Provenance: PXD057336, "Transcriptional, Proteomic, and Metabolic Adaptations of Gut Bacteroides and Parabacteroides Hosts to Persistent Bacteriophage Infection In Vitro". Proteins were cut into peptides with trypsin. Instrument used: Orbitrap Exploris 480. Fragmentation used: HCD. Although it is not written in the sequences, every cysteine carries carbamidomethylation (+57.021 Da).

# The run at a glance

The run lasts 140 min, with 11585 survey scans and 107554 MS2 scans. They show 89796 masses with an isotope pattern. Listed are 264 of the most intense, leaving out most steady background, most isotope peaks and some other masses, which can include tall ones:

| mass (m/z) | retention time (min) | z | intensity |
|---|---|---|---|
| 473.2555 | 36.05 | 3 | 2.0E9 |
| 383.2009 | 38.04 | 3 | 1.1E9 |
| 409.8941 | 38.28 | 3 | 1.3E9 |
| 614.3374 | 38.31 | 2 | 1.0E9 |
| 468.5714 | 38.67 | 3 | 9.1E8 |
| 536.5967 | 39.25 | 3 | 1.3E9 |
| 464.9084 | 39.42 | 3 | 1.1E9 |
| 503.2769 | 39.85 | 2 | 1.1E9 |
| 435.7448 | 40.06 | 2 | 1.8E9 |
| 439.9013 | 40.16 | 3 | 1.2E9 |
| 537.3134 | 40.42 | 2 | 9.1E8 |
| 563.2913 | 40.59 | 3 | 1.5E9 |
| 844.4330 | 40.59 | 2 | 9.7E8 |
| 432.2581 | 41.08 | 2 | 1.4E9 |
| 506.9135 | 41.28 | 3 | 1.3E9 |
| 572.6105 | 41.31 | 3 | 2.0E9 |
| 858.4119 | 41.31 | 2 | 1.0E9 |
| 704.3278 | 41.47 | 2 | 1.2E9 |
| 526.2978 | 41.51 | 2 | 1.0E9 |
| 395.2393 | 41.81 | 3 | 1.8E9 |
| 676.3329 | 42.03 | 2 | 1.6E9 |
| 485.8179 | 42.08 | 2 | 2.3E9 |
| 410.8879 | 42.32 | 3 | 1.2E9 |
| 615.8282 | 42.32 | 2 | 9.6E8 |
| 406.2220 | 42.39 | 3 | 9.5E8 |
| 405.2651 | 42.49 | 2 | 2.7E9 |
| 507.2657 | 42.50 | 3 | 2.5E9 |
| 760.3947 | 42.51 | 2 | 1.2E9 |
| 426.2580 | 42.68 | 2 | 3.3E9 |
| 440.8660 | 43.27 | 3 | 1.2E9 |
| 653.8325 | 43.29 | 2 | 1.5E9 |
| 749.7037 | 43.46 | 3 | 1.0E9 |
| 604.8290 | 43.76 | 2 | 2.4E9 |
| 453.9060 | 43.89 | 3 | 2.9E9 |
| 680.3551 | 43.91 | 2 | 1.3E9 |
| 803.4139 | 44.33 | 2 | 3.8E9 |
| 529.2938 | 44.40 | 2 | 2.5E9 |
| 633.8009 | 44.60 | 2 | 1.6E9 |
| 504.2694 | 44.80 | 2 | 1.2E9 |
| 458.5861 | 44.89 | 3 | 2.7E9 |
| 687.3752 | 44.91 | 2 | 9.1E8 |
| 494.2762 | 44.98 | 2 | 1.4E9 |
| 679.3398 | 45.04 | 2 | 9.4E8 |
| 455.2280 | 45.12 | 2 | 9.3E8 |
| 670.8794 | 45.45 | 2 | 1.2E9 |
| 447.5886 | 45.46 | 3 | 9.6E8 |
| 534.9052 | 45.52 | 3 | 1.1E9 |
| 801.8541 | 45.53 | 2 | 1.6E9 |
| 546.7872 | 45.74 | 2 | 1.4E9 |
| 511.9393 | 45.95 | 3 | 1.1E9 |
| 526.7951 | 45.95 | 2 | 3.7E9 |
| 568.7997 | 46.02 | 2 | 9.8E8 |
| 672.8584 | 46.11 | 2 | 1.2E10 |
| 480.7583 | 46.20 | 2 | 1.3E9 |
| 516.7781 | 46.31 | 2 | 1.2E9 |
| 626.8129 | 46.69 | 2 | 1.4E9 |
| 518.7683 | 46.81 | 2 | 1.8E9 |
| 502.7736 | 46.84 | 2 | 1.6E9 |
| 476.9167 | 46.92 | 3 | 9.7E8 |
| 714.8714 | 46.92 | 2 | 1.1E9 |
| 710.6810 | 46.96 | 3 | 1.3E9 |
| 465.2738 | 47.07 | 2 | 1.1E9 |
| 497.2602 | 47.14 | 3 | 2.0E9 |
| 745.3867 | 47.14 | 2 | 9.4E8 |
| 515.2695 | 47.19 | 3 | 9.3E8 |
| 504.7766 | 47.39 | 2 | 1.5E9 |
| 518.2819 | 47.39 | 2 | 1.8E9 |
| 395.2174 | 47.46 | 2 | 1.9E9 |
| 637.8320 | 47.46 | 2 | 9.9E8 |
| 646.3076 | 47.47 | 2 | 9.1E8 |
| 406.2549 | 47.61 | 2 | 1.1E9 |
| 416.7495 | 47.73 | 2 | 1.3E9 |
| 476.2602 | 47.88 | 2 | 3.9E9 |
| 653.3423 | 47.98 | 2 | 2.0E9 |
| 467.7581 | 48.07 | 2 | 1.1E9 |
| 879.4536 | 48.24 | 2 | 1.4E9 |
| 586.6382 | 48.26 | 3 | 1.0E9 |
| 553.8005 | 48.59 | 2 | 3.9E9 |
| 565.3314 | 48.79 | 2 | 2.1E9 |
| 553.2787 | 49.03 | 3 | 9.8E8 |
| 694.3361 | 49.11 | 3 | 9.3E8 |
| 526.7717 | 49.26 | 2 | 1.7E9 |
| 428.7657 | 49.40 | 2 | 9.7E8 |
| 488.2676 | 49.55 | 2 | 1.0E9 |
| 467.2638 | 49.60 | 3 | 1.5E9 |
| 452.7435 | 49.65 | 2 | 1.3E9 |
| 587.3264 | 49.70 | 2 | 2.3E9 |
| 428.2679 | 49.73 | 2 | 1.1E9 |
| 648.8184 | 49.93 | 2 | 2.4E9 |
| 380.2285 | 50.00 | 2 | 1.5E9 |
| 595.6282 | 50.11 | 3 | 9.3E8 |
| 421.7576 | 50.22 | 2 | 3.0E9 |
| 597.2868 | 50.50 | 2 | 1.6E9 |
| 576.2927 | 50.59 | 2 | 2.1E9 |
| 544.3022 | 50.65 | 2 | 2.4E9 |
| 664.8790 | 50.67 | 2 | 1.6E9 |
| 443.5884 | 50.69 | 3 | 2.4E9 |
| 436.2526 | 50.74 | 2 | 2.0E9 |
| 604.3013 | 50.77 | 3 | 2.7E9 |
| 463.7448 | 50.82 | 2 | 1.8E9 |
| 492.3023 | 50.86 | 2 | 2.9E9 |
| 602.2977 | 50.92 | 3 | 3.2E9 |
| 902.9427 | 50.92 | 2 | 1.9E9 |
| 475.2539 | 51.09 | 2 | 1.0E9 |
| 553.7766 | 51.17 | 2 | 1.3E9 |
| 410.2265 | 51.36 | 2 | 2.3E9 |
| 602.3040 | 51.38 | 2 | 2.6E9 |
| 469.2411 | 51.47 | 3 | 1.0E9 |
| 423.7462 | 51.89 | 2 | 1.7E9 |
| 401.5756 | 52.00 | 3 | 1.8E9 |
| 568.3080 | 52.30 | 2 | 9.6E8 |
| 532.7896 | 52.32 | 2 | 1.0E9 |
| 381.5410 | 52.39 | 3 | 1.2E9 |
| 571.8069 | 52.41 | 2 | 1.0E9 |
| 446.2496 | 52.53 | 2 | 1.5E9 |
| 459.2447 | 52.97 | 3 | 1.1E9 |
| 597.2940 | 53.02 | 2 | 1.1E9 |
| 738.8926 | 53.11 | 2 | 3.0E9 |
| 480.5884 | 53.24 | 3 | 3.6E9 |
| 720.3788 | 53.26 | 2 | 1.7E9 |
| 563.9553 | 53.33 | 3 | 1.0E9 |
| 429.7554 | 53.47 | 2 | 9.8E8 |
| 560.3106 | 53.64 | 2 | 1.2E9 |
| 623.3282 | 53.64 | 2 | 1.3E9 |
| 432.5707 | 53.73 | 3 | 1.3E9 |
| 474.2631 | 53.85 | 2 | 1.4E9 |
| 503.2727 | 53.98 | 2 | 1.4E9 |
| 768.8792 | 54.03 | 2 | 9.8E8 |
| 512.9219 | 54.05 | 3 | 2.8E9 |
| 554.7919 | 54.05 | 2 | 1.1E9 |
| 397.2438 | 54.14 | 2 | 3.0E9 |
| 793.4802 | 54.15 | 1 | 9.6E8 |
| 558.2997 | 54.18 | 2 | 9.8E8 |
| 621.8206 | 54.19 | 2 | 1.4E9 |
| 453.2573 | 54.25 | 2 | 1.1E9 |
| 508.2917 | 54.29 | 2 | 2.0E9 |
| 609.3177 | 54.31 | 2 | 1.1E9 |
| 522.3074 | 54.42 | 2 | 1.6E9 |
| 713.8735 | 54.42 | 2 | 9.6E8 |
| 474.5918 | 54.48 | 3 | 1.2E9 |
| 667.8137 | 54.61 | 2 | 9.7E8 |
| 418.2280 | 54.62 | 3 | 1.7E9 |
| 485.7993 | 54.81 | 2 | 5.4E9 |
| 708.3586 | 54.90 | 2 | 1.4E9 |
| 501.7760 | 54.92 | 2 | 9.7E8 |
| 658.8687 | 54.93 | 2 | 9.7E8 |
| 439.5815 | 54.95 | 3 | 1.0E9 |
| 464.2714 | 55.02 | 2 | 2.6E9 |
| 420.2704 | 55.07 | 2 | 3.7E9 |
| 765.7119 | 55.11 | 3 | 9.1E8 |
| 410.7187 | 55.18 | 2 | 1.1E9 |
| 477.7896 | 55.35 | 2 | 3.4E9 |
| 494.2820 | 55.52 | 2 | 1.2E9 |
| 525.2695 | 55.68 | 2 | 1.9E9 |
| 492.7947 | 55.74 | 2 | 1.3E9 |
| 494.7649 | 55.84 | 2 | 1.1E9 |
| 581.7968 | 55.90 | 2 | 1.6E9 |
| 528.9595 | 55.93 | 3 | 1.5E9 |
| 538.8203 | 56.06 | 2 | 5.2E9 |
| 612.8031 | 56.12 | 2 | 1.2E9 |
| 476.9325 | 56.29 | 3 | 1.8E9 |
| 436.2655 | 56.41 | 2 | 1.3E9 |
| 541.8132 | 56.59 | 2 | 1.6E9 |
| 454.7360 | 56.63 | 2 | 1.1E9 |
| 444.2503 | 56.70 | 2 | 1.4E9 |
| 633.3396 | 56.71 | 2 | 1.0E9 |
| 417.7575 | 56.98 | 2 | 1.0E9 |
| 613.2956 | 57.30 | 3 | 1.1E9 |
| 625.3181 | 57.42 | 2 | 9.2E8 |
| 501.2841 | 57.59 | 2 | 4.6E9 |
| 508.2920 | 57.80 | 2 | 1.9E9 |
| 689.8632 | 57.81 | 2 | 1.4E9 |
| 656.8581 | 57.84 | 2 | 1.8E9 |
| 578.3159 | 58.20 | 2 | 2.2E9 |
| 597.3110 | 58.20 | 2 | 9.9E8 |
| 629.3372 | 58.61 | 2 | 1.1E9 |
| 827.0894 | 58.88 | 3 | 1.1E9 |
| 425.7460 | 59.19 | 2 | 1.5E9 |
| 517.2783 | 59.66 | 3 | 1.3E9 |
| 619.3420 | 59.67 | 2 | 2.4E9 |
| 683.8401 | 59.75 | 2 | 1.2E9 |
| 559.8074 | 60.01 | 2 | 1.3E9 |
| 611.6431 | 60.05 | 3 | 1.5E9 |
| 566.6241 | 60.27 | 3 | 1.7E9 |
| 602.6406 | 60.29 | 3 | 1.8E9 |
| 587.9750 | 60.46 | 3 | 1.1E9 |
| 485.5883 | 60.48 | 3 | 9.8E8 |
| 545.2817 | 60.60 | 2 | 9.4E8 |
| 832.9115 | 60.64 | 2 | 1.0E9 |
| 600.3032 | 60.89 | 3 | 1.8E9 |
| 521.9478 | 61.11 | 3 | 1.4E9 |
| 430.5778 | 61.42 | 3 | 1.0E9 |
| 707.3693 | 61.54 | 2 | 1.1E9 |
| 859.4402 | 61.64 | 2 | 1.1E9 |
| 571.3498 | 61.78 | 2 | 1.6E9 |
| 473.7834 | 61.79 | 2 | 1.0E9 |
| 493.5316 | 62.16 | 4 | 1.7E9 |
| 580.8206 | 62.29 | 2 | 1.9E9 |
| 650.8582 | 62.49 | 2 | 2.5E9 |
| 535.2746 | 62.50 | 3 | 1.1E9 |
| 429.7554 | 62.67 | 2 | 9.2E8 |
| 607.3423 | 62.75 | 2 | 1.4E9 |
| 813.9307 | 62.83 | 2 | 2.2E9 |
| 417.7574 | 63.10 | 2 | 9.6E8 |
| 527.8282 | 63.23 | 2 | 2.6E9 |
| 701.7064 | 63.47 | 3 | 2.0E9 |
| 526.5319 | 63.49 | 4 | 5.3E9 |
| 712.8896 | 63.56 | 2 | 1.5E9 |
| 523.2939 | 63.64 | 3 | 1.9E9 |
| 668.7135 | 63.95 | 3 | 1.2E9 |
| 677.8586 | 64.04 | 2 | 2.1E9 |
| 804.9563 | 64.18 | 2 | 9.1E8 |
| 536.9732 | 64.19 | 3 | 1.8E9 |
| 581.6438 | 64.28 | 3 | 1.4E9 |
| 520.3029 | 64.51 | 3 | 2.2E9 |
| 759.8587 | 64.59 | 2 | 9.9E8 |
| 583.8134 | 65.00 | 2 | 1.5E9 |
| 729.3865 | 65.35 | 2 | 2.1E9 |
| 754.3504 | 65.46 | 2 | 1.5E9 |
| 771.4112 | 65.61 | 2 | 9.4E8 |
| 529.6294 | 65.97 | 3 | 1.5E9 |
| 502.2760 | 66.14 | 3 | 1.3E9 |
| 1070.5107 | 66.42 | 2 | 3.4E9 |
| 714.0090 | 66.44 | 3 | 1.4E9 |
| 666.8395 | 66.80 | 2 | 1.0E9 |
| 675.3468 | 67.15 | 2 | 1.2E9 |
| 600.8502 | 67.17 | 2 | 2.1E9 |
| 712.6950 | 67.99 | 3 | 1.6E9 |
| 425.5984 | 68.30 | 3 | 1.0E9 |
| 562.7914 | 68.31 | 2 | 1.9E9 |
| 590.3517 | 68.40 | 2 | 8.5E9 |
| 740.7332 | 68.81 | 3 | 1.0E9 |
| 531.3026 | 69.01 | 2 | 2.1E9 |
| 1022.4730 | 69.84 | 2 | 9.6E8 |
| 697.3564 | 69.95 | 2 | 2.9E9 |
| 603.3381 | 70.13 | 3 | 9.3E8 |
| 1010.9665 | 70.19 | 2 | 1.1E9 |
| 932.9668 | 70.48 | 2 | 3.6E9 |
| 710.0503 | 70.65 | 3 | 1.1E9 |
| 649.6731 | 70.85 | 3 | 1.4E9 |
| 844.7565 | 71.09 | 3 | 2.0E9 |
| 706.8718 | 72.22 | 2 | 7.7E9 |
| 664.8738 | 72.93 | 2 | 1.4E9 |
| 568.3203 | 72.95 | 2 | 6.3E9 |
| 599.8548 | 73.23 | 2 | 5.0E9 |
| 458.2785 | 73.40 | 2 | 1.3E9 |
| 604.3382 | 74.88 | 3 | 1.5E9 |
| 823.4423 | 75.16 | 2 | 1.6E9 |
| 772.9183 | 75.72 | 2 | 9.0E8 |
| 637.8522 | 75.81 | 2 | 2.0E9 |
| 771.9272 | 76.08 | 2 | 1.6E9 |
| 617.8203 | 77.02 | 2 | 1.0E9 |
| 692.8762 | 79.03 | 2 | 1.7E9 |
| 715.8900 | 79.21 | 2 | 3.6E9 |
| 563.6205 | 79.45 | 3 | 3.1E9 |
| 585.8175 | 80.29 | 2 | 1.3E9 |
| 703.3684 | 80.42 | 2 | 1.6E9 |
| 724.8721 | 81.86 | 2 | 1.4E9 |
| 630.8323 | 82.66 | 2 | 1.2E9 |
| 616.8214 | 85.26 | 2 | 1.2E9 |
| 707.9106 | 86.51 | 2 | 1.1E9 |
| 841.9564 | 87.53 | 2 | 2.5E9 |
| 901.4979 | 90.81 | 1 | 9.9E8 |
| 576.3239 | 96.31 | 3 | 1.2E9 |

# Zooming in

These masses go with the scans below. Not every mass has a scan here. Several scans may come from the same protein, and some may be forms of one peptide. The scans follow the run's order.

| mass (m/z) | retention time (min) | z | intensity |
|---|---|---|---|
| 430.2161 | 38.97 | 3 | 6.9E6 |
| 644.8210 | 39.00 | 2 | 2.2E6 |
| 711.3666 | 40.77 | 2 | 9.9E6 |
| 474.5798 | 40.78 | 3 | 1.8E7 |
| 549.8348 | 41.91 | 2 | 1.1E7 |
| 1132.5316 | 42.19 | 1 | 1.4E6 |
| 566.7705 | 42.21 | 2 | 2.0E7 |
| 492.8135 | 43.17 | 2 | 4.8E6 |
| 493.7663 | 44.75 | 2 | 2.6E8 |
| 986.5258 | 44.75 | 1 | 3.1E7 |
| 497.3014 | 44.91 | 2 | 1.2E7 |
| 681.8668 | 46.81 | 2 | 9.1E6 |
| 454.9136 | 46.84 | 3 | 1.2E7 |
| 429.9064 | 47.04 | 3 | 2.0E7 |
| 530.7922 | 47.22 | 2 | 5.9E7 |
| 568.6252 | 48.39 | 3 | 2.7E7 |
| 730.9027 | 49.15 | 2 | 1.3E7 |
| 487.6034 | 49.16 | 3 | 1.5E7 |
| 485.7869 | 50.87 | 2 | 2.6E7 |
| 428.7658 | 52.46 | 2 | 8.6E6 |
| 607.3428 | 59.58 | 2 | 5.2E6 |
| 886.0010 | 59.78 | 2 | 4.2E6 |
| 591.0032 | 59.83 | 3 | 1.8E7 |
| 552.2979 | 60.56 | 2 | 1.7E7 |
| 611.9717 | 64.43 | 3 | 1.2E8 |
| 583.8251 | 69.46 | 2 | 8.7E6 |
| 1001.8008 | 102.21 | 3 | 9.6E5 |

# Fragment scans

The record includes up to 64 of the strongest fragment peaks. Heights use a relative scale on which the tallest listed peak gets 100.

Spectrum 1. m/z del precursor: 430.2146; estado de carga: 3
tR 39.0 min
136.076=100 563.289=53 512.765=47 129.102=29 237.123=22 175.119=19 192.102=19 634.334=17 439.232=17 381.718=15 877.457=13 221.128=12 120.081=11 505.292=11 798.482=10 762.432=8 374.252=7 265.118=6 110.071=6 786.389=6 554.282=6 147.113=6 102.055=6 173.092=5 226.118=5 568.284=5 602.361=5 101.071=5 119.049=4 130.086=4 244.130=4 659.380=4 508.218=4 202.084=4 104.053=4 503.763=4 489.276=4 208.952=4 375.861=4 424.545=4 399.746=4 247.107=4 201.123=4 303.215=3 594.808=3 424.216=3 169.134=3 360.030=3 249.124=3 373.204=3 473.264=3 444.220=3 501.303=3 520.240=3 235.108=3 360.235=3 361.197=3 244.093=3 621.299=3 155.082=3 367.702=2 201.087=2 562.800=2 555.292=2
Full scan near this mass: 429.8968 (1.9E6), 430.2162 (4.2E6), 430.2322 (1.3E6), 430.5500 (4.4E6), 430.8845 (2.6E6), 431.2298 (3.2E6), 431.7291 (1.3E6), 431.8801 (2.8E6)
Best hit: YTFDKEMAKR
Reliability: 0.99
Peak assignments:
102.055: E immonium
104.053: M immonium
120.081: F immonium
136.076: Y immonium
175.119: y1
221.128: int(TF-CO)
237.123: a2
244.130: int(DK)
247.107: b2-H2O
249.124: int(TF)
265.118: b2
303.215: y2
373.204: y6-NH3(2+)
374.252: y3
375.861: y9(3+)
381.718: y6(2+)
424.216: parent-H2O(3+)
424.545: parent-NH3(3+)
439.232: y7(2+)
503.763: y8-H2O(2+)
505.292: y4
512.765: y8(2+)
520.240: int(FDKE)
554.282: y9-H2O(2+)
563.289: y9(2+)
634.334: y5
762.432: y6
877.457: y7

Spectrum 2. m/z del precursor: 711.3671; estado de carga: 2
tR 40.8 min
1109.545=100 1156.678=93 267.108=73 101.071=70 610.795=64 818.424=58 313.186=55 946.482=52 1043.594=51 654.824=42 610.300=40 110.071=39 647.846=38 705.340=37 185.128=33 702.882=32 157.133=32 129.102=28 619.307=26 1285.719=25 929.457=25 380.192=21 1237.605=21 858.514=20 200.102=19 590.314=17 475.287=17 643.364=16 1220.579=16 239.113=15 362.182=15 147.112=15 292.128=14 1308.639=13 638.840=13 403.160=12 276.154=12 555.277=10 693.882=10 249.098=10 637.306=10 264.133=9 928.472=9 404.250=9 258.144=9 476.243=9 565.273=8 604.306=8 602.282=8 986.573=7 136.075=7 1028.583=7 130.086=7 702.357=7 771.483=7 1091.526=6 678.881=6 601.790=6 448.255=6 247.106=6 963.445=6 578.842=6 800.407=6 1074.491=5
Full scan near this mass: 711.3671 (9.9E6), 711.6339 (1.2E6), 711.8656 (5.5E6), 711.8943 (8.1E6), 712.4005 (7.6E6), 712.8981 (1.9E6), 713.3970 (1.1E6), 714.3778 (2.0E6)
Best hit: IAQYQLDDAKEK
Reliability: 0.99
Peak assignments:
101.071: Q immonium
129.102: y1-H2O
130.086: y1-NH3
136.075: Y immonium
147.112: y1
157.133: a2
185.128: b2
200.102: int(AQ)
258.144: y2-H2O
264.133: int(QY-CO)
276.154: y2
292.128: int(QY)
313.186: b3
404.250: y3
475.287: y4
555.277: y9(2+)
590.314: y5
604.306: b5
610.300: y10-H2O(2+)
610.795: y10-NH3(2+)
619.307: y10(2+)
654.824: y11(2+)
702.357: parent-H2O(2+)
705.340: y6
800.407: y7-H2O
818.424: y7
928.472: y8-H2O
929.457: y8-NH3
946.482: y8
1091.526: y9-H2O
1109.545: y9
1220.579: y10-NH3
1237.605: y10
1308.639: y11
Looks chimeric with: HEIGQSAVNALRK [z=2] - b2 267.108, b3 380.192, b5 565.273, y7 771.483, y8 858.514, y9 986.573, y10 1043.594, y11 1156.678, y12 1285.719

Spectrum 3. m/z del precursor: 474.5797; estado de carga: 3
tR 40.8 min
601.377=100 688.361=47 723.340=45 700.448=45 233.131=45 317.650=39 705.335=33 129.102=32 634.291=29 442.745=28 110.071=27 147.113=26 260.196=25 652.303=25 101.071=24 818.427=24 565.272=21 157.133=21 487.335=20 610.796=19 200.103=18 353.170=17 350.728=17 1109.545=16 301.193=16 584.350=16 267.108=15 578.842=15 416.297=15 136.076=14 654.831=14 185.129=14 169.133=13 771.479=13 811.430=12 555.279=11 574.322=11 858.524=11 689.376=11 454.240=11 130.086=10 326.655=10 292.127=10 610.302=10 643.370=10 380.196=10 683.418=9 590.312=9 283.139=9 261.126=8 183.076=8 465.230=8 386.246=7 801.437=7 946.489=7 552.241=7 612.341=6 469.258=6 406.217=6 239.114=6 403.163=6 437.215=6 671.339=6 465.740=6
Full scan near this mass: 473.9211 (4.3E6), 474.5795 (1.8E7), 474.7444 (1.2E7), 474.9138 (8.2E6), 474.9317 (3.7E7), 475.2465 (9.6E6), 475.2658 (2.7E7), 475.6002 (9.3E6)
The same neutral mass as scan 2, in a different charge state and at about the same time. Shared peaks include that scan's y1, y5, y6, y7, y8, y9, y9(2+) and y11(2+).
Best hit: IAQYQLDDAKEK
Reliability: 0.99
Peak assignments:
101.071: Q immonium
129.102: y1-H2O
130.086: y1-NH3
136.076: Y immonium
147.113: y1
157.133: a2
185.129: b2
353.170: y6(2+)
386.246: y3-H2O
465.230: y8-NH3(2+)
555.279: y9(2+)
565.272: b10-NH3(2+)
590.312: y5
610.302: y10-H2O(2+)
610.796: y10-NH3(2+)
654.831: y11(2+)
705.335: y6
818.427: y7
946.489: y8
1109.545: y9
Looks chimeric with: HEIGQSAVNALRK [z=3] - b2 267.108, b3 380.196, y3 416.297, b4 437.215, y4 487.335, y5 601.377, b6 652.303, y6 700.448, b7 723.340, y7 771.479

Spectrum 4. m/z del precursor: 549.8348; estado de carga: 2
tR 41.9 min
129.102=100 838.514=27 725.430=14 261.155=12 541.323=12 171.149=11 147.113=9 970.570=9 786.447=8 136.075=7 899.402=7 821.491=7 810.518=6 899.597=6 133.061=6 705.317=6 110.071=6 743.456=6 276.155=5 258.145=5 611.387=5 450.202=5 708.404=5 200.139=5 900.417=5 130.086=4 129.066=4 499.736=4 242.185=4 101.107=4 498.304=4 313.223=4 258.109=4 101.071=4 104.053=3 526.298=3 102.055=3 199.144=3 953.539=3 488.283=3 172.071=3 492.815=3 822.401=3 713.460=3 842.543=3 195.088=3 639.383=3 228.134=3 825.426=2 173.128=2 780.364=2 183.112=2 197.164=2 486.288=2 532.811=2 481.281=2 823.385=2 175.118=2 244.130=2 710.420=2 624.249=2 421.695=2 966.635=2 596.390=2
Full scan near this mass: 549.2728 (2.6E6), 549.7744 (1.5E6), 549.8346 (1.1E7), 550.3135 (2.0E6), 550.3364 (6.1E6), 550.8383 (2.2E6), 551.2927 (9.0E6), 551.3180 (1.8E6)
Best hit: KALGQLNIKN
Reliability: 0.99
Peak assignments:
101.071: Q immonium
101.107: a1
133.061: y1
183.112: b2-NH3
200.139: b2
244.130: y2-NH3
261.155: y2
313.223: b3
481.281: b5-NH3
488.283: y4
498.304: b5
541.323: parent-NH3(2+)
611.387: b6
708.404: b7-NH3
725.430: b7
786.447: y7
810.518: a8
821.491: b8-NH3
838.514: b8
953.539: y9-NH3
970.570: y9

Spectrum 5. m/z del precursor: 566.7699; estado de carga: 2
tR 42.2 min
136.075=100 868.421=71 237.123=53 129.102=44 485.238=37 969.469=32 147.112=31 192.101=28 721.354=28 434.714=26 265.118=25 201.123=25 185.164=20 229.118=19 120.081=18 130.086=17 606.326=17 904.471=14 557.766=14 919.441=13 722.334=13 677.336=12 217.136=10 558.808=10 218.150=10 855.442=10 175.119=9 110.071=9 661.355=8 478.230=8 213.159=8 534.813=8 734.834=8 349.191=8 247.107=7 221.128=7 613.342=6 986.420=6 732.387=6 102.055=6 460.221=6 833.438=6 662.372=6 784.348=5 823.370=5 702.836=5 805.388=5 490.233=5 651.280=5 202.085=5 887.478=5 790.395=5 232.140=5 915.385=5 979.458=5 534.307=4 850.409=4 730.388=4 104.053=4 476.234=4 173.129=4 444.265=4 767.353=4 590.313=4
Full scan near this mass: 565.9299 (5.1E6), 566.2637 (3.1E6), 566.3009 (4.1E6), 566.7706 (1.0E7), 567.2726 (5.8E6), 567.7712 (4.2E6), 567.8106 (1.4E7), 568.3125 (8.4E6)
Compared with scan 1, the neutral mass is about 156.10 Da lighter. The peaks in common include that scan's b2. Moved by the same mass: that scan's y2 to 147.112 (y1 here), y3 to 218.150 (y2 here), y4 to 349.191 (y3 here), y5 to 478.230 (y4 here), y6 to 606.326 (y5 here).
Best hit: YTFDKEMAK
Reliability: 0.99
Peak assignments:
102.055: E immonium
104.053: M immonium
120.081: F immonium
129.102: y1-H2O
130.086: y1-NH3
136.075: Y immonium
147.112: y1
201.123: y2-NH3
218.150: y2
237.123: a2
247.107: b2-H2O
265.118: b2
349.191: y3
434.714: y7(2+)
460.221: y4-H2O
476.234: y8-H2O(2+)
478.230: y4
485.238: y8(2+)
557.766: parent-H2O(2+)
606.326: y5
721.354: y6
784.348: b6
850.409: y7-H2O
868.421: y7
915.385: b7
969.469: y8
986.420: b8
Looks chimeric with: VEATAAIEGSGK [z=2] - b2 229.118, y6 590.313, y7 661.355, y8 732.387, y9 833.438, y10 904.471

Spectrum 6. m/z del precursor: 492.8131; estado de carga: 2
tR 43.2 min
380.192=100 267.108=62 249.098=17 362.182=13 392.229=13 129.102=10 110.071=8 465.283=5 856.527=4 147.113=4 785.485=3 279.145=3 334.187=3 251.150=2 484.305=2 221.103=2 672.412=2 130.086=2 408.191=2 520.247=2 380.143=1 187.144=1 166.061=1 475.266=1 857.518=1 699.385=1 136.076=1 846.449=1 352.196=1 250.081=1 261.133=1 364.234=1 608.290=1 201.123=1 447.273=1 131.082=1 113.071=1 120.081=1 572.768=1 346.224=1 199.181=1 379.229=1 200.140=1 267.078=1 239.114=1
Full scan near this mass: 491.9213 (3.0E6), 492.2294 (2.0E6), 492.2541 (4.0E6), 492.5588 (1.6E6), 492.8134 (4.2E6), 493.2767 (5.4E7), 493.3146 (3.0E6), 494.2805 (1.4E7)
Compared with scan 4, the neutral mass is about 114.04 Da lighter. Shared peaks include scan 4's b2. Moved by the same mass: that scan's y2 to 147.113 (y1 here), y7 to 672.412 (y6 here), y9 to 856.527 (y8 here).
Best hit: KALGQLNIK
Reliability: 0.90
Peak assignments:
129.102: y1-H2O
130.086: y1-NH3
147.113: y1
200.140: b2
484.305: parent-NH3(2+)
672.412: y6
785.485: y7
856.527: y8

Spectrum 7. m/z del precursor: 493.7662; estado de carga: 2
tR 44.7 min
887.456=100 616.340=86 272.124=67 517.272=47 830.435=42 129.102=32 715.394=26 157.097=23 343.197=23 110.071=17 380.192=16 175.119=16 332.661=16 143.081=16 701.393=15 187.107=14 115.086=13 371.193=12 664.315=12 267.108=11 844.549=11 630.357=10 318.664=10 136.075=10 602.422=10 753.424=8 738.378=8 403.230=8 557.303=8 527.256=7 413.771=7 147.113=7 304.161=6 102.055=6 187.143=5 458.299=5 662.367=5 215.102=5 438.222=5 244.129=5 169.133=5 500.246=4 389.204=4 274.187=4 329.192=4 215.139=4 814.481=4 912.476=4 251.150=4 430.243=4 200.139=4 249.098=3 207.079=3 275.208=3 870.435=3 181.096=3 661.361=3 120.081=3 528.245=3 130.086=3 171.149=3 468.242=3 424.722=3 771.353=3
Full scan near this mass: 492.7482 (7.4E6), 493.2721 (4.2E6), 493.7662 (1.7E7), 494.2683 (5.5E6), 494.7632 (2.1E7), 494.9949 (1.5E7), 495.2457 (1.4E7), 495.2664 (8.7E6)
Best hit: VGDVVNVER
Reliability: 0.99
Peak assignments:
102.055: E immonium
129.102: a2
157.097: b2
175.119: y1
187.107: int(DV-CO)
215.102: int(DV)
244.129: a3
272.124: b3
304.161: y2
343.197: a4
371.193: b4
403.230: y3
500.246: y4-NH3
517.272: y4
616.340: y5
830.435: y7
870.435: y8-NH3
887.456: y8
Looks chimeric with: RPDASHLASLTPGR [z=3] - y3 329.192, y4 430.243, b5 527.256, y6 630.357, b6 664.315, y7 701.393, y8 814.481

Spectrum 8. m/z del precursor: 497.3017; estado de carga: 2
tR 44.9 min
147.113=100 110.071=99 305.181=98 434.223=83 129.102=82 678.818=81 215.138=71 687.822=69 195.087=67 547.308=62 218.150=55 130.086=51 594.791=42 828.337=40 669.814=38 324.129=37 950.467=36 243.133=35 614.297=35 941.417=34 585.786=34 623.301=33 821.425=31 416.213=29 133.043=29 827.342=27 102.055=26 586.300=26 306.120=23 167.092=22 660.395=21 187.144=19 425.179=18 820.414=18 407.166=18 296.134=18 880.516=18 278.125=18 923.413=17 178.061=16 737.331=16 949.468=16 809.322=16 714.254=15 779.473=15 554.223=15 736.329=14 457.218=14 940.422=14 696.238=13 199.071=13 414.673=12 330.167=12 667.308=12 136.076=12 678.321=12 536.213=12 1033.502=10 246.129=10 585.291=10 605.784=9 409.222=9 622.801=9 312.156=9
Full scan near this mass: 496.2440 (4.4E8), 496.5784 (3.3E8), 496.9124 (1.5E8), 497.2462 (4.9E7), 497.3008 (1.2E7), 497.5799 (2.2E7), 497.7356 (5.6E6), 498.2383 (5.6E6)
Best hit: LTDIYLKK
Reliability: 0.95
Peak assignments:
129.102: y1-H2O
130.086: y1-NH3
136.076: Y immonium
147.113: y1
187.144: a2
215.138: b2
312.156: b3-H2O
330.167: b3
779.473: y6
880.516: y7
Looks chimeric with: IEGHTECLIESAK [z=3] - y2 218.150, b2 243.133, y3 305.181, y4 434.223, y5 547.308, y6 660.395, b6 667.308, b7 827.342, b8 940.422, y8 949.468

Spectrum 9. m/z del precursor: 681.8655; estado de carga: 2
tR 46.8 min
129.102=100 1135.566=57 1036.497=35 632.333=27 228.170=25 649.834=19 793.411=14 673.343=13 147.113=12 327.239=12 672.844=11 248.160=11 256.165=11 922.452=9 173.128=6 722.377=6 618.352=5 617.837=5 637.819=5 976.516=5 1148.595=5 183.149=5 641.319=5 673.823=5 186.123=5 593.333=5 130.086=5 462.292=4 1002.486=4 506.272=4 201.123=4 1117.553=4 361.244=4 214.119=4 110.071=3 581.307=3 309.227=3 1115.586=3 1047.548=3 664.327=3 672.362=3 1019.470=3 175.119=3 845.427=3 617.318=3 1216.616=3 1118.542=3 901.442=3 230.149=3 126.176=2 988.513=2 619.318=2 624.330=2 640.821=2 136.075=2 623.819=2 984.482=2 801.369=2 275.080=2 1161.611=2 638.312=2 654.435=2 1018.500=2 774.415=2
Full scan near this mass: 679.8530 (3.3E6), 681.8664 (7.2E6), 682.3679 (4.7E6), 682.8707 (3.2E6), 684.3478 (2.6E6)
Best hit: VKVNEAEMTLTK
Reliability: 0.99
Peak assignments:
129.102: y1-H2O
130.086: y1-NH3
147.113: y1
186.123: int(VN-CO)
214.119: int(VN)
228.170: b2
230.149: y2-H2O
248.160: y2
309.227: b3-H2O
327.239: b3
361.244: y3
462.292: y4
593.333: y5
623.819: y11-NH3(2+)
624.330: b6-NH3
632.333: y11(2+)
722.377: y6
793.411: y7
901.442: b8
922.452: y8
984.482: b9-H2O
1002.486: b9
1019.470: y9-NH3
1036.497: y9
1117.553: y10-H2O
1118.542: y10-NH3
1135.566: y10
1216.616: b11

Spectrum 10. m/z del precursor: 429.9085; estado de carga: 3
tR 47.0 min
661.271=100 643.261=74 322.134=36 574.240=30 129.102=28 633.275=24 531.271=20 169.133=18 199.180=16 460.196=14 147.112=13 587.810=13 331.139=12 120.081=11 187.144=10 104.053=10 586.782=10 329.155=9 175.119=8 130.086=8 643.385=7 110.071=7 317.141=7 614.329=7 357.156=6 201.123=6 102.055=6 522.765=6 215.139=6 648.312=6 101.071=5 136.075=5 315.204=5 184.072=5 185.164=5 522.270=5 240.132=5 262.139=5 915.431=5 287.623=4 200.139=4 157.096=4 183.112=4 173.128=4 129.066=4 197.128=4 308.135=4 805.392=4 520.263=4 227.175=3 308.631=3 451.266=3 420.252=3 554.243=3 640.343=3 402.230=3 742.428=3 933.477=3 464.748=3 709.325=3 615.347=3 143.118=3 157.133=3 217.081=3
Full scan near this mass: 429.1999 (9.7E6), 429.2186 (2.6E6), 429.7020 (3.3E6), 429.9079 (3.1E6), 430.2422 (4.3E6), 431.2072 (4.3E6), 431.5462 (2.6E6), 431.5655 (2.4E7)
Best hit: LLQKLESDVDK
Reliability: 0.90
Peak assignments:
101.071: Q immonium
102.055: E immonium
129.102: y1-H2O
130.086: y1-NH3
147.112: y1
199.180: a2
227.175: b2
262.139: y2
522.270: y9-H2O(2+)
522.765: y9-NH3(2+)
531.271: y9(2+)
805.392: y7

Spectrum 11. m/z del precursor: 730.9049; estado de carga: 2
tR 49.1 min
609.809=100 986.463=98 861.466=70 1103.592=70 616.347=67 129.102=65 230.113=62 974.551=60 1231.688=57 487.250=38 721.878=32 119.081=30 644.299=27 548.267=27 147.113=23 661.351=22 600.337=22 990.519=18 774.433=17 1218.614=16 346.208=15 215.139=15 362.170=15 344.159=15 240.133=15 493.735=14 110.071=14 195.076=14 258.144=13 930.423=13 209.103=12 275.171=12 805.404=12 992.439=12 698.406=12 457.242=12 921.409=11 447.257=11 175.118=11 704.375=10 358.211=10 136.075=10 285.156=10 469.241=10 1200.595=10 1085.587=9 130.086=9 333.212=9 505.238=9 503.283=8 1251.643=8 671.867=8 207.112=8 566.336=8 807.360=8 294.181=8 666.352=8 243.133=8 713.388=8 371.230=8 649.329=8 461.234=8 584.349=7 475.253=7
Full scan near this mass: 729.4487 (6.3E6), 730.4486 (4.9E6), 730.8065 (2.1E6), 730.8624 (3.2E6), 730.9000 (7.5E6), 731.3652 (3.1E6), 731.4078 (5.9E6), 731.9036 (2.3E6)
Best hit: TQKEISLLSDAQK
Reliability: 0.99
Peak assignments:
129.102: y1-H2O
130.086: y1-NH3
147.113: y1
215.139: int(EI-CO)
230.113: b2
243.133: int(EI)
258.144: y2-NH3
275.171: y2
346.208: y3
358.211: b3
371.230: int(KEI)
461.234: y4
469.241: b4-H2O
487.250: b4
548.267: y5
600.337: b5
616.347: y11(2+)
649.329: b12-NH3(2+)
661.351: y6
671.867: y12-NH3(2+)
774.433: y7
861.466: y8
974.551: y9
1085.587: y10-H2O
1103.592: y10
1231.688: y11

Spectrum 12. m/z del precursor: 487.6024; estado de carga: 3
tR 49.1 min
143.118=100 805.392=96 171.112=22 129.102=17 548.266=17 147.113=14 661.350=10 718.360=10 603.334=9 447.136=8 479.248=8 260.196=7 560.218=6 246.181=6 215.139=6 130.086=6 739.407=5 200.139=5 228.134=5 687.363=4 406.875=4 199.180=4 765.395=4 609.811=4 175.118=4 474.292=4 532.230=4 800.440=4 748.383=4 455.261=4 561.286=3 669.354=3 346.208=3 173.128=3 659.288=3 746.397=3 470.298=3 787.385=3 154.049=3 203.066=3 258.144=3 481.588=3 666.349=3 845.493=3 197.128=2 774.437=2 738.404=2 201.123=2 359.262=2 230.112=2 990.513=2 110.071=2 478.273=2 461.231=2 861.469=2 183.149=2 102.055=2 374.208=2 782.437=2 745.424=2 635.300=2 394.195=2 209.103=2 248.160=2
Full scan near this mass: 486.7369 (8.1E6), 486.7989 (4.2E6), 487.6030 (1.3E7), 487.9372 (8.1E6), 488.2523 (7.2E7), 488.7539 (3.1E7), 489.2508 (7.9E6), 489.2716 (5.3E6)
The same neutral mass as scan 11, in a different charge state and at about the same time. Recurring here: that scan's b2, y1, y3, y4, y5, y6, y7 and y8.
Best hit: TQKEISLLSDAQK
Reliability: 0.99
Peak assignments:
102.055: E immonium
129.102: y1-H2O
130.086: y1-NH3
147.113: y1
230.112: b2
258.144: y2-NH3
346.208: y3
461.231: y4
548.266: y5
661.350: y6
669.354: b6-H2O
687.363: b6
774.437: y7
782.437: b7-H2O
800.440: b7
861.469: y8

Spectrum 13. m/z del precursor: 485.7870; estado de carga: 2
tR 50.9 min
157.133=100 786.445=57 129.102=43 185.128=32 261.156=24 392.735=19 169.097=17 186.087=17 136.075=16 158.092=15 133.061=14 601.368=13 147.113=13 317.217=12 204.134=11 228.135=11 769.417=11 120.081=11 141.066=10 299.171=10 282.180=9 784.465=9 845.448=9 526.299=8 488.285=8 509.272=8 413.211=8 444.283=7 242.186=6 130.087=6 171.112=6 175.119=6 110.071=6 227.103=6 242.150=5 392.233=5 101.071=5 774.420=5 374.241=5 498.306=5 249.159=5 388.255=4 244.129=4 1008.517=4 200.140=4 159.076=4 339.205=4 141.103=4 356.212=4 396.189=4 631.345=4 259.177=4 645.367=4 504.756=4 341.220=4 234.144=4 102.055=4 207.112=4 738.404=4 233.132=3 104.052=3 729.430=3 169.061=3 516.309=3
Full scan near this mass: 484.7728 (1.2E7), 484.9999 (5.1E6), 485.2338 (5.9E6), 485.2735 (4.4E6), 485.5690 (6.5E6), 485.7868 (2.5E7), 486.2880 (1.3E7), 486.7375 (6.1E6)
Against scan 4, the neutral mass is about 128.10 Da lighter. Recurring here: scan 4's y1, y2, y4 and y7. Shifted by that mass: scan 4's b3 to 185.128 (b2 here).
Best hit: ALGQLNIKN
Reliability: 0.99
Peak assignments:
101.071: Q immonium
133.061: y1
157.133: a2
158.092: int(GQ-CO)
171.112: int(LG)
185.128: b2
186.087: int(GQ)
200.140: int(LN-CO)
228.135: int(LN)
242.150: b3
242.186: int(IK)
244.129: y2-NH3
261.156: y2
299.171: int(LGQ)
341.220: int(LNI)
374.241: y3
488.285: y4
601.368: y5
729.430: y6
769.417: y7-NH3
786.445: y7

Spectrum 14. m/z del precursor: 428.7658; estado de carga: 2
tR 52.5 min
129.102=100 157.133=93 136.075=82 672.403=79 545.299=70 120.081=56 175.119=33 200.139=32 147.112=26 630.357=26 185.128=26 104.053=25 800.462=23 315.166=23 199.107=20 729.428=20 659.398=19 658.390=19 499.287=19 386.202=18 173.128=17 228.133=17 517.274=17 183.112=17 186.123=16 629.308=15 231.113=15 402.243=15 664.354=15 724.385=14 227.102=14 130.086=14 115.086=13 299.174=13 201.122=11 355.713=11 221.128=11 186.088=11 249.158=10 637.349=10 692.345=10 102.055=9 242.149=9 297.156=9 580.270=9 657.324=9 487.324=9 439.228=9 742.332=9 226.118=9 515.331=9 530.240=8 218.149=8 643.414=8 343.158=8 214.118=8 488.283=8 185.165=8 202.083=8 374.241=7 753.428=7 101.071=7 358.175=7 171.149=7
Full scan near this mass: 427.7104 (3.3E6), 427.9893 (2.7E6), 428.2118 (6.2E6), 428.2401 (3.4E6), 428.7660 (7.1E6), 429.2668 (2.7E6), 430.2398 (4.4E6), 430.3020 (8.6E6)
Relative to scan 13, this peptide measures about 114.04 Da lighter. Recurring here: scan 13's b2 and b3. Moved by the same mass: scan 13's y2 to 147.112 (y1 here), y4 to 374.241 (y3 here), y5 to 487.324 (y4 here), y7 to 672.403 (y6 here).
Best hit: ALGQLNIK
Reliability: 0.99
Peak assignments:
101.071: Q immonium
129.102: y1-H2O
130.086: y1-NH3
147.112: y1
157.133: a2
185.128: b2
242.149: b3
299.174: int(LGQ)
374.241: y3
487.324: y4
672.403: y6

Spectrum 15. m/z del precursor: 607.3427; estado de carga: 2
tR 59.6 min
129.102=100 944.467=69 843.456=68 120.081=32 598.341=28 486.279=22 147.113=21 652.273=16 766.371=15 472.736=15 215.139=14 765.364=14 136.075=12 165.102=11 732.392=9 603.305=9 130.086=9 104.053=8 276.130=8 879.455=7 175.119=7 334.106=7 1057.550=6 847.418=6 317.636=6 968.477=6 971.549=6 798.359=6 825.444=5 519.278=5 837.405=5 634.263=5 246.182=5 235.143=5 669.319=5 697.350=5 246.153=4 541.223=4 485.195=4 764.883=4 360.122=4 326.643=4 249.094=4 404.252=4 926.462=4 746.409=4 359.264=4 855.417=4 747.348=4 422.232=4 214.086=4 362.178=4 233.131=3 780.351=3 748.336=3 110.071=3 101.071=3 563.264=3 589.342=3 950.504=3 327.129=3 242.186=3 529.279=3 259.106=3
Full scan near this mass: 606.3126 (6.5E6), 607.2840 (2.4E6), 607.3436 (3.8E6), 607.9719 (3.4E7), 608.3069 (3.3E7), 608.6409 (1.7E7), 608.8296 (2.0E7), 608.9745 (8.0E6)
Best hit: unassigned
Several fragments fit a peptide of similar m/z: FQQTM(+15.99)ILPDNVDKEK [z=3] - y1 147.113, y3 404.252, y4 519.278, b5 652.273, y6 732.392, b6 765.364, y7 847.418, y8 944.467, y9 1057.550

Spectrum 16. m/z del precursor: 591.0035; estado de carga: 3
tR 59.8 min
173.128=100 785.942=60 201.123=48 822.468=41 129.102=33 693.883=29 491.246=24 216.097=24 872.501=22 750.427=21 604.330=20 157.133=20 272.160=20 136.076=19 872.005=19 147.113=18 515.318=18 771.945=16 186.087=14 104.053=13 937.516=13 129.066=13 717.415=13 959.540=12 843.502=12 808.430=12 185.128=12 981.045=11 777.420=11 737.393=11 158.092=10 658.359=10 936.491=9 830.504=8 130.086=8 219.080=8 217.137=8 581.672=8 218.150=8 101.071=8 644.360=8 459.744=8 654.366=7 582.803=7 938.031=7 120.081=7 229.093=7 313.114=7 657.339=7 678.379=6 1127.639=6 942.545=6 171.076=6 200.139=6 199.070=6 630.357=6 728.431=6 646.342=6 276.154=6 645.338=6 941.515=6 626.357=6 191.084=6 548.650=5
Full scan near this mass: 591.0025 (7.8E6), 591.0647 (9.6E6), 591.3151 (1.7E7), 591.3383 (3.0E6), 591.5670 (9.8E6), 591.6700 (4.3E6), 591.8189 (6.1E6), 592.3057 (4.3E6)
Best hit: SLAIANNKELLISQEK
Reliability: 0.99
Peak assignments:
101.071: Q immonium
129.102: y1-H2O
130.086: y1-NH3
147.113: y1
157.133: int(LA-CO)
158.092: int(AN-CO)
173.128: a2
185.128: int(LA)
186.087: int(AN)
201.123: b2
216.097: int(SQ)
229.093: int(NN)
272.160: b3
276.154: y2
491.246: y4
604.330: y5
658.359: y11(2+)
693.883: y12(2+)
717.415: y6
750.427: y13(2+)
785.942: y14(2+)
830.504: y7
959.540: y8

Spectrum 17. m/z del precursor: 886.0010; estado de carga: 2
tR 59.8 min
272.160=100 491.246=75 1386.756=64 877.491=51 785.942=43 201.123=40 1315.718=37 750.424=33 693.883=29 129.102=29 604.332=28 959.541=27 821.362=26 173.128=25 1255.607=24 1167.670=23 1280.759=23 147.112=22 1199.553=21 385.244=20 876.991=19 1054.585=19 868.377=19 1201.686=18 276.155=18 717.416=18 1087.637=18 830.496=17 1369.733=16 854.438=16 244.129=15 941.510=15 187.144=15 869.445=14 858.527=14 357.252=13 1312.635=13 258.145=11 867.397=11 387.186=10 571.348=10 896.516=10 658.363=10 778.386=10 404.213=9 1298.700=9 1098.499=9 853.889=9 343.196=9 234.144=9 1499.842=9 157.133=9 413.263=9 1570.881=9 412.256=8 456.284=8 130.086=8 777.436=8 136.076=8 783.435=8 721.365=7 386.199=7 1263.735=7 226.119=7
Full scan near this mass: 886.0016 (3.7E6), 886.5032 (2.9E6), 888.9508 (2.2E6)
The same neutral mass as scan 16, in a different charge state and at about the same time. Recurring here: scan 16's y5, y6, y7, y8, y11(2+), y12(2+), y13(2+) and y14(2+).
Best hit: SLAIANNKELLISQEK
Reliability: 0.99
Peak assignments:
129.102: y1-H2O
130.086: y1-NH3
147.112: y1
173.128: a2
201.123: b2
258.145: y2-H2O
272.160: b3
276.155: y2
357.252: a4
385.244: b4
386.199: y3-H2O
387.186: y3-NH3
404.213: y3
456.284: b5
491.246: y4
604.332: y5
658.363: y11(2+)
693.883: y12(2+)
717.416: y6
750.424: y13(2+)
777.436: y14-NH3(2+)
785.942: y14(2+)
830.496: y7
876.991: parent-H2O(2+)
877.491: parent-NH3(2+)
941.510: b9
959.541: y8
1054.585: b10
1087.637: y9
1167.670: b11
1201.686: y10
1263.735: b12-NH3
1280.759: b12
1298.700: y11-NH3
1315.718: y11
1369.733: y12-NH3
1386.756: y12
1499.842: y13
1570.881: y14

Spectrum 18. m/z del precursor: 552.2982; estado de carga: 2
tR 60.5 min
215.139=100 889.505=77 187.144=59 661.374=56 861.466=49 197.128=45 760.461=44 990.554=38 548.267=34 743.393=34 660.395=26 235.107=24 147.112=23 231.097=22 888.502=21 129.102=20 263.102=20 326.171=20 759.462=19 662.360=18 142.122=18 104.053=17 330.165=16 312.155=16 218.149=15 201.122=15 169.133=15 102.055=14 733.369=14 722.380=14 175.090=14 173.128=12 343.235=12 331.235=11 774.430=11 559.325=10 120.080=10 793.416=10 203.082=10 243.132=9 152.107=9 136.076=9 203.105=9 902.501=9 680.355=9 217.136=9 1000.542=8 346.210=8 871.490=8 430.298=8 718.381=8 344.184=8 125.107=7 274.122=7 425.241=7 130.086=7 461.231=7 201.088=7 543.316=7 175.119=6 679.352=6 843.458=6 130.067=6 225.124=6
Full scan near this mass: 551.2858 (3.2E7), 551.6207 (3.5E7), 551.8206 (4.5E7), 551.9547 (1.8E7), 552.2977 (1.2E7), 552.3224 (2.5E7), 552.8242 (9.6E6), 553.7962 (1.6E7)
Against scan 12, the neutral mass is about 357.20 Da lighter. The peaks in common include that scan's y1, y3, y4, y5, y7 and y8. Moved by the same mass: scan 12's b6 to 330.165 (b3 here).
Best hit: EISLLSDAQK
Reliability: 0.98
Peak assignments:
102.055: a1
129.102: y1-H2O
130.086: y1-NH3
147.112: y1
215.139: a2
225.124: b2-H2O
243.132: b2
312.155: b3-H2O
330.165: b3
346.210: y3
425.241: b4-H2O
461.231: y4
548.267: y5
774.430: y7
843.458: y8-H2O
861.466: y8
Looks chimeric with: LTEVTEVLAK [z=2] - y2 218.149, y3 331.235, y4 430.298, y6 660.395, y7 759.462, y8 888.502

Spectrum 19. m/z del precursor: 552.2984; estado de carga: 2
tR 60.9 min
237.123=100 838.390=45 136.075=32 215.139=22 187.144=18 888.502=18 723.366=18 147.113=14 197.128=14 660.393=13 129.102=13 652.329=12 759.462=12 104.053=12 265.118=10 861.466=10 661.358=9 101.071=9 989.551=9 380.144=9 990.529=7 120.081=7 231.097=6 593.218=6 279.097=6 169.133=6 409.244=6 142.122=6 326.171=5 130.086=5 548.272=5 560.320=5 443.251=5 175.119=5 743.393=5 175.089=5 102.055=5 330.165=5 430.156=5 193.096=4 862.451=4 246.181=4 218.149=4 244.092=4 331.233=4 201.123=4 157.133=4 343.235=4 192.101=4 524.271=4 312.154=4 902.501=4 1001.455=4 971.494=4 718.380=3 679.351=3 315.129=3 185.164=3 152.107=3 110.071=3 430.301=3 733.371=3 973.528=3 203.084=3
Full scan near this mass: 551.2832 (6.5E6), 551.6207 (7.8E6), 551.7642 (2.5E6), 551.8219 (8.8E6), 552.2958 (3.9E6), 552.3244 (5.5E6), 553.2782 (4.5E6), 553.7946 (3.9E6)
The same precursor as scan 18 and at about the same time. Shared peaks include scan 18's b3, y1, y5 and y8.
Best hit: EISLLSDAQK
Reliability: 0.90
Peak assignments:
101.071: Q immonium
102.055: a1
129.102: y1-H2O
130.086: y1-NH3
147.113: y1
215.139: a2
312.154: b3-H2O
330.165: b3
443.251: b4
548.272: y5
661.358: y6
861.466: y8
Looks chimeric with: LTEVTEVLAK [z=2] - y2 218.149, y3 331.233, y4 430.301, y6 660.393, y7 759.462, y8 888.502, y9 989.551

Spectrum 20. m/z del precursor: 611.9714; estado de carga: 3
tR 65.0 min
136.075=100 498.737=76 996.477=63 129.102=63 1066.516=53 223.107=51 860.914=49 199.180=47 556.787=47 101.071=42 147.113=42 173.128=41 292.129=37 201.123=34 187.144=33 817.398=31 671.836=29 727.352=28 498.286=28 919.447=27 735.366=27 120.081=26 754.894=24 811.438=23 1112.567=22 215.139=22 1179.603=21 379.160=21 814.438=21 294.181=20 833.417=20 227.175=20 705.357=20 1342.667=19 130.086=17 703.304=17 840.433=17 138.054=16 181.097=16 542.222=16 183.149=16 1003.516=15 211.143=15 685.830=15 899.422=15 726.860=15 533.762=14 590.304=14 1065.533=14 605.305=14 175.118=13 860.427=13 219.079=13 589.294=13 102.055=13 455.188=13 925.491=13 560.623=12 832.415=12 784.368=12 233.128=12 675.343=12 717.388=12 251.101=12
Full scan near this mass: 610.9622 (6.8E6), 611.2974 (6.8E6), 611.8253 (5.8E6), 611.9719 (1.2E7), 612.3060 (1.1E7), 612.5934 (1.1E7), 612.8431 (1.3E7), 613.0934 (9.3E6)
Best hit: not identified

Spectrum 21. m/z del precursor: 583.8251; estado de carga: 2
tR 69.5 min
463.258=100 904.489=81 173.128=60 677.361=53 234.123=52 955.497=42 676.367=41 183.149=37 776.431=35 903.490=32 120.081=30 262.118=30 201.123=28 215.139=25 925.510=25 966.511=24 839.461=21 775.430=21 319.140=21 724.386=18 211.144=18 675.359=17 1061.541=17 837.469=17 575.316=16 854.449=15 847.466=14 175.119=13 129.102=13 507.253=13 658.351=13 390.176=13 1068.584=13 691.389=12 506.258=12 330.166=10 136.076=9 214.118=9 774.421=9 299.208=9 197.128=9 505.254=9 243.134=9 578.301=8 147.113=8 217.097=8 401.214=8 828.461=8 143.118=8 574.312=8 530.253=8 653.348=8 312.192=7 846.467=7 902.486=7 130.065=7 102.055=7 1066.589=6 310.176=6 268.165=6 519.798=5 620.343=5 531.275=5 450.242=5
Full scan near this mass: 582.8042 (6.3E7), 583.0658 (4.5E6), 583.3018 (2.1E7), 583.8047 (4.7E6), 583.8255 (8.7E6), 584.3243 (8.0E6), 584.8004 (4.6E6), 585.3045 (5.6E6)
Best hit: SLELATEIYK
Reliability: 0.85
Peak assignments:
102.055: E immonium
129.102: y1-H2O
136.076: Y immonium
147.113: y1
173.128: a2
201.123: b2
310.176: y2
330.166: b3
653.348: y5
724.386: y6
837.469: y7
966.511: y8
Looks chimeric with: PLTYLQFQR [z=2] - y1 175.119, b2 211.144, b3 312.192, y3 450.242, y4 578.301, y5 691.389, y6 854.449, y7 955.497, y8 1068.584

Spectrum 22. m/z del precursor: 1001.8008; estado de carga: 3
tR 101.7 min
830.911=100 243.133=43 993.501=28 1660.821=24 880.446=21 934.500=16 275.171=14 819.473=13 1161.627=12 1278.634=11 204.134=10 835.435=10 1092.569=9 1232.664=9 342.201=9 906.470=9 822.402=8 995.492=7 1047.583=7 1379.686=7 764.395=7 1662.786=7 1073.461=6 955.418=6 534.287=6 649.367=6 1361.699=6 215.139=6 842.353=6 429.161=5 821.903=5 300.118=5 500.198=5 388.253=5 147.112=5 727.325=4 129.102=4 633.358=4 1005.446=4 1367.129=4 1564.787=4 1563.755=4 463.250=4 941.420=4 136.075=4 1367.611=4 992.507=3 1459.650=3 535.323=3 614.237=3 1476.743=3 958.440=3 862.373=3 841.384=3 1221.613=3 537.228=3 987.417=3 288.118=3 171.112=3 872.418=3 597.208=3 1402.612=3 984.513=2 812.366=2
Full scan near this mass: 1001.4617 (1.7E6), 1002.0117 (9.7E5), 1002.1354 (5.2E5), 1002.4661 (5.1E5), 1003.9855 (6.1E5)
Best hit: no peptide assigned
Several fragments fit a peptide of similar m/z: IGVGAENCADKESGAYTGEVSAAMVASTGAK [z=3] - y1 147.112, b2 171.112, y3 275.171, y5 463.250, y6 534.287, y7 633.358, y8 764.395, y9 835.435, y10 906.470, b10 987.417, y11 993.501, y12 1092.569, y13 1221.613, y14 1278.634, y15 1379.686, b15 1459.650

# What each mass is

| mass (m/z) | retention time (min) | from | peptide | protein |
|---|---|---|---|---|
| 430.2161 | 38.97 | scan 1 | YTFDKEMAKR | Riboflavin synthase (A0A3E4ICT4) |
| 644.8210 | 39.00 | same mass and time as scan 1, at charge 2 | YTFDKEMAKR | Riboflavin synthase (A0A3E4ICT4) |
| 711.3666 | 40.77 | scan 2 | IAQYQLDDAKEK | Outer membrane protein TolC (A0A6N2XIQ9) |
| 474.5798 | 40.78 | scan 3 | IAQYQLDDAKEK | Outer membrane protein TolC (A0A6N2XIQ9) |
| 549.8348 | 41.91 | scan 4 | KALGQLNIKN | Outer membrane protein TolC (A0A6N2XIQ9) |
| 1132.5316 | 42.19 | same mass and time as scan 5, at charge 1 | YTFDKEMAK | Riboflavin synthase (A0A3E4ICT4) |
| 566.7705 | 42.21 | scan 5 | YTFDKEMAK | Riboflavin synthase (A0A3E4ICT4) |
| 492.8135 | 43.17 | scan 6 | KALGQLNIK | Outer membrane protein TolC (A0A6N2XIQ9) |
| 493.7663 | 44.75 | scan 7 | VGDVVNVER | Riboflavin synthase (A0A3E4ICT4) |
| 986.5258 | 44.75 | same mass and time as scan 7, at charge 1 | VGDVVNVER | Riboflavin synthase (A0A3E4ICT4) |
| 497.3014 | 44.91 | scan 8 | LTDIYLKK | Outer membrane protein TolC (A0A6N2XIQ9) |
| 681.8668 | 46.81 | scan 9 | VKVNEAEMTLTK | Outer membrane protein TolC (A0A6N2XIQ9) |
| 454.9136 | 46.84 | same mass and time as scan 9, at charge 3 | VKVNEAEMTLTK | Outer membrane protein TolC (A0A6N2XIQ9) |
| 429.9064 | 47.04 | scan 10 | LLQKLESDVDK | Outer membrane protein TolC (A0A6N2XIQ9) |
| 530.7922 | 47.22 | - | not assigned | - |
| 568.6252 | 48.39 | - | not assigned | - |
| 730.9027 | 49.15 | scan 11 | TQKEISLLSDAQK | Outer membrane protein TolC (A0A6N2XIQ9) |
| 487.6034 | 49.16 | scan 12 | TQKEISLLSDAQK | Outer membrane protein TolC (A0A6N2XIQ9) |
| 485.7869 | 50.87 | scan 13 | ALGQLNIKN | Outer membrane protein TolC (A0A6N2XIQ9) |
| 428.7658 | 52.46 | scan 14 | ALGQLNIK | Outer membrane protein TolC (A0A6N2XIQ9) |
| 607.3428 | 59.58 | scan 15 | not assigned | - |
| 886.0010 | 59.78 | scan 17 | SLAIANNKELLISQEK | Outer membrane protein TolC (A0A6N2XIQ9) |
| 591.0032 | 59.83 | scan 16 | SLAIANNKELLISQEK | Outer membrane protein TolC (A0A6N2XIQ9) |
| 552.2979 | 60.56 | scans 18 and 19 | EISLLSDAQK | Outer membrane protein TolC (A0A6N2XIQ9) |
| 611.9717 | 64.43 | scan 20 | not assigned | - |
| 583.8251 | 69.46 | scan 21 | SLELATEIYK | Outer membrane protein TolC (A0A6N2XIQ9) |
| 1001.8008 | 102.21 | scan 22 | not assigned | - |

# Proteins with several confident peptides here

- Scans 1, 5 and 7: 3 peptides of Riboflavin synthase (DWX27_07860, A0A3E4ICT4, Bacteroides intestinalis). These scans cover residues 76-84 and 123-132 of its 200 residues.
- Scans 2, 3, 4, 6, 8, 9, 10, 11, 12, 13, 14, 16, 17, 18, 19 and 21: 12 peptides of Outer membrane protein TolC (tolC_3, A0A6N2XIQ9, Bacteroides intestinalis). These scans cover residues 30-45, 73-85, 222-232, 249-260, 318-327, 395-406 and 479-495 of its 495 residues.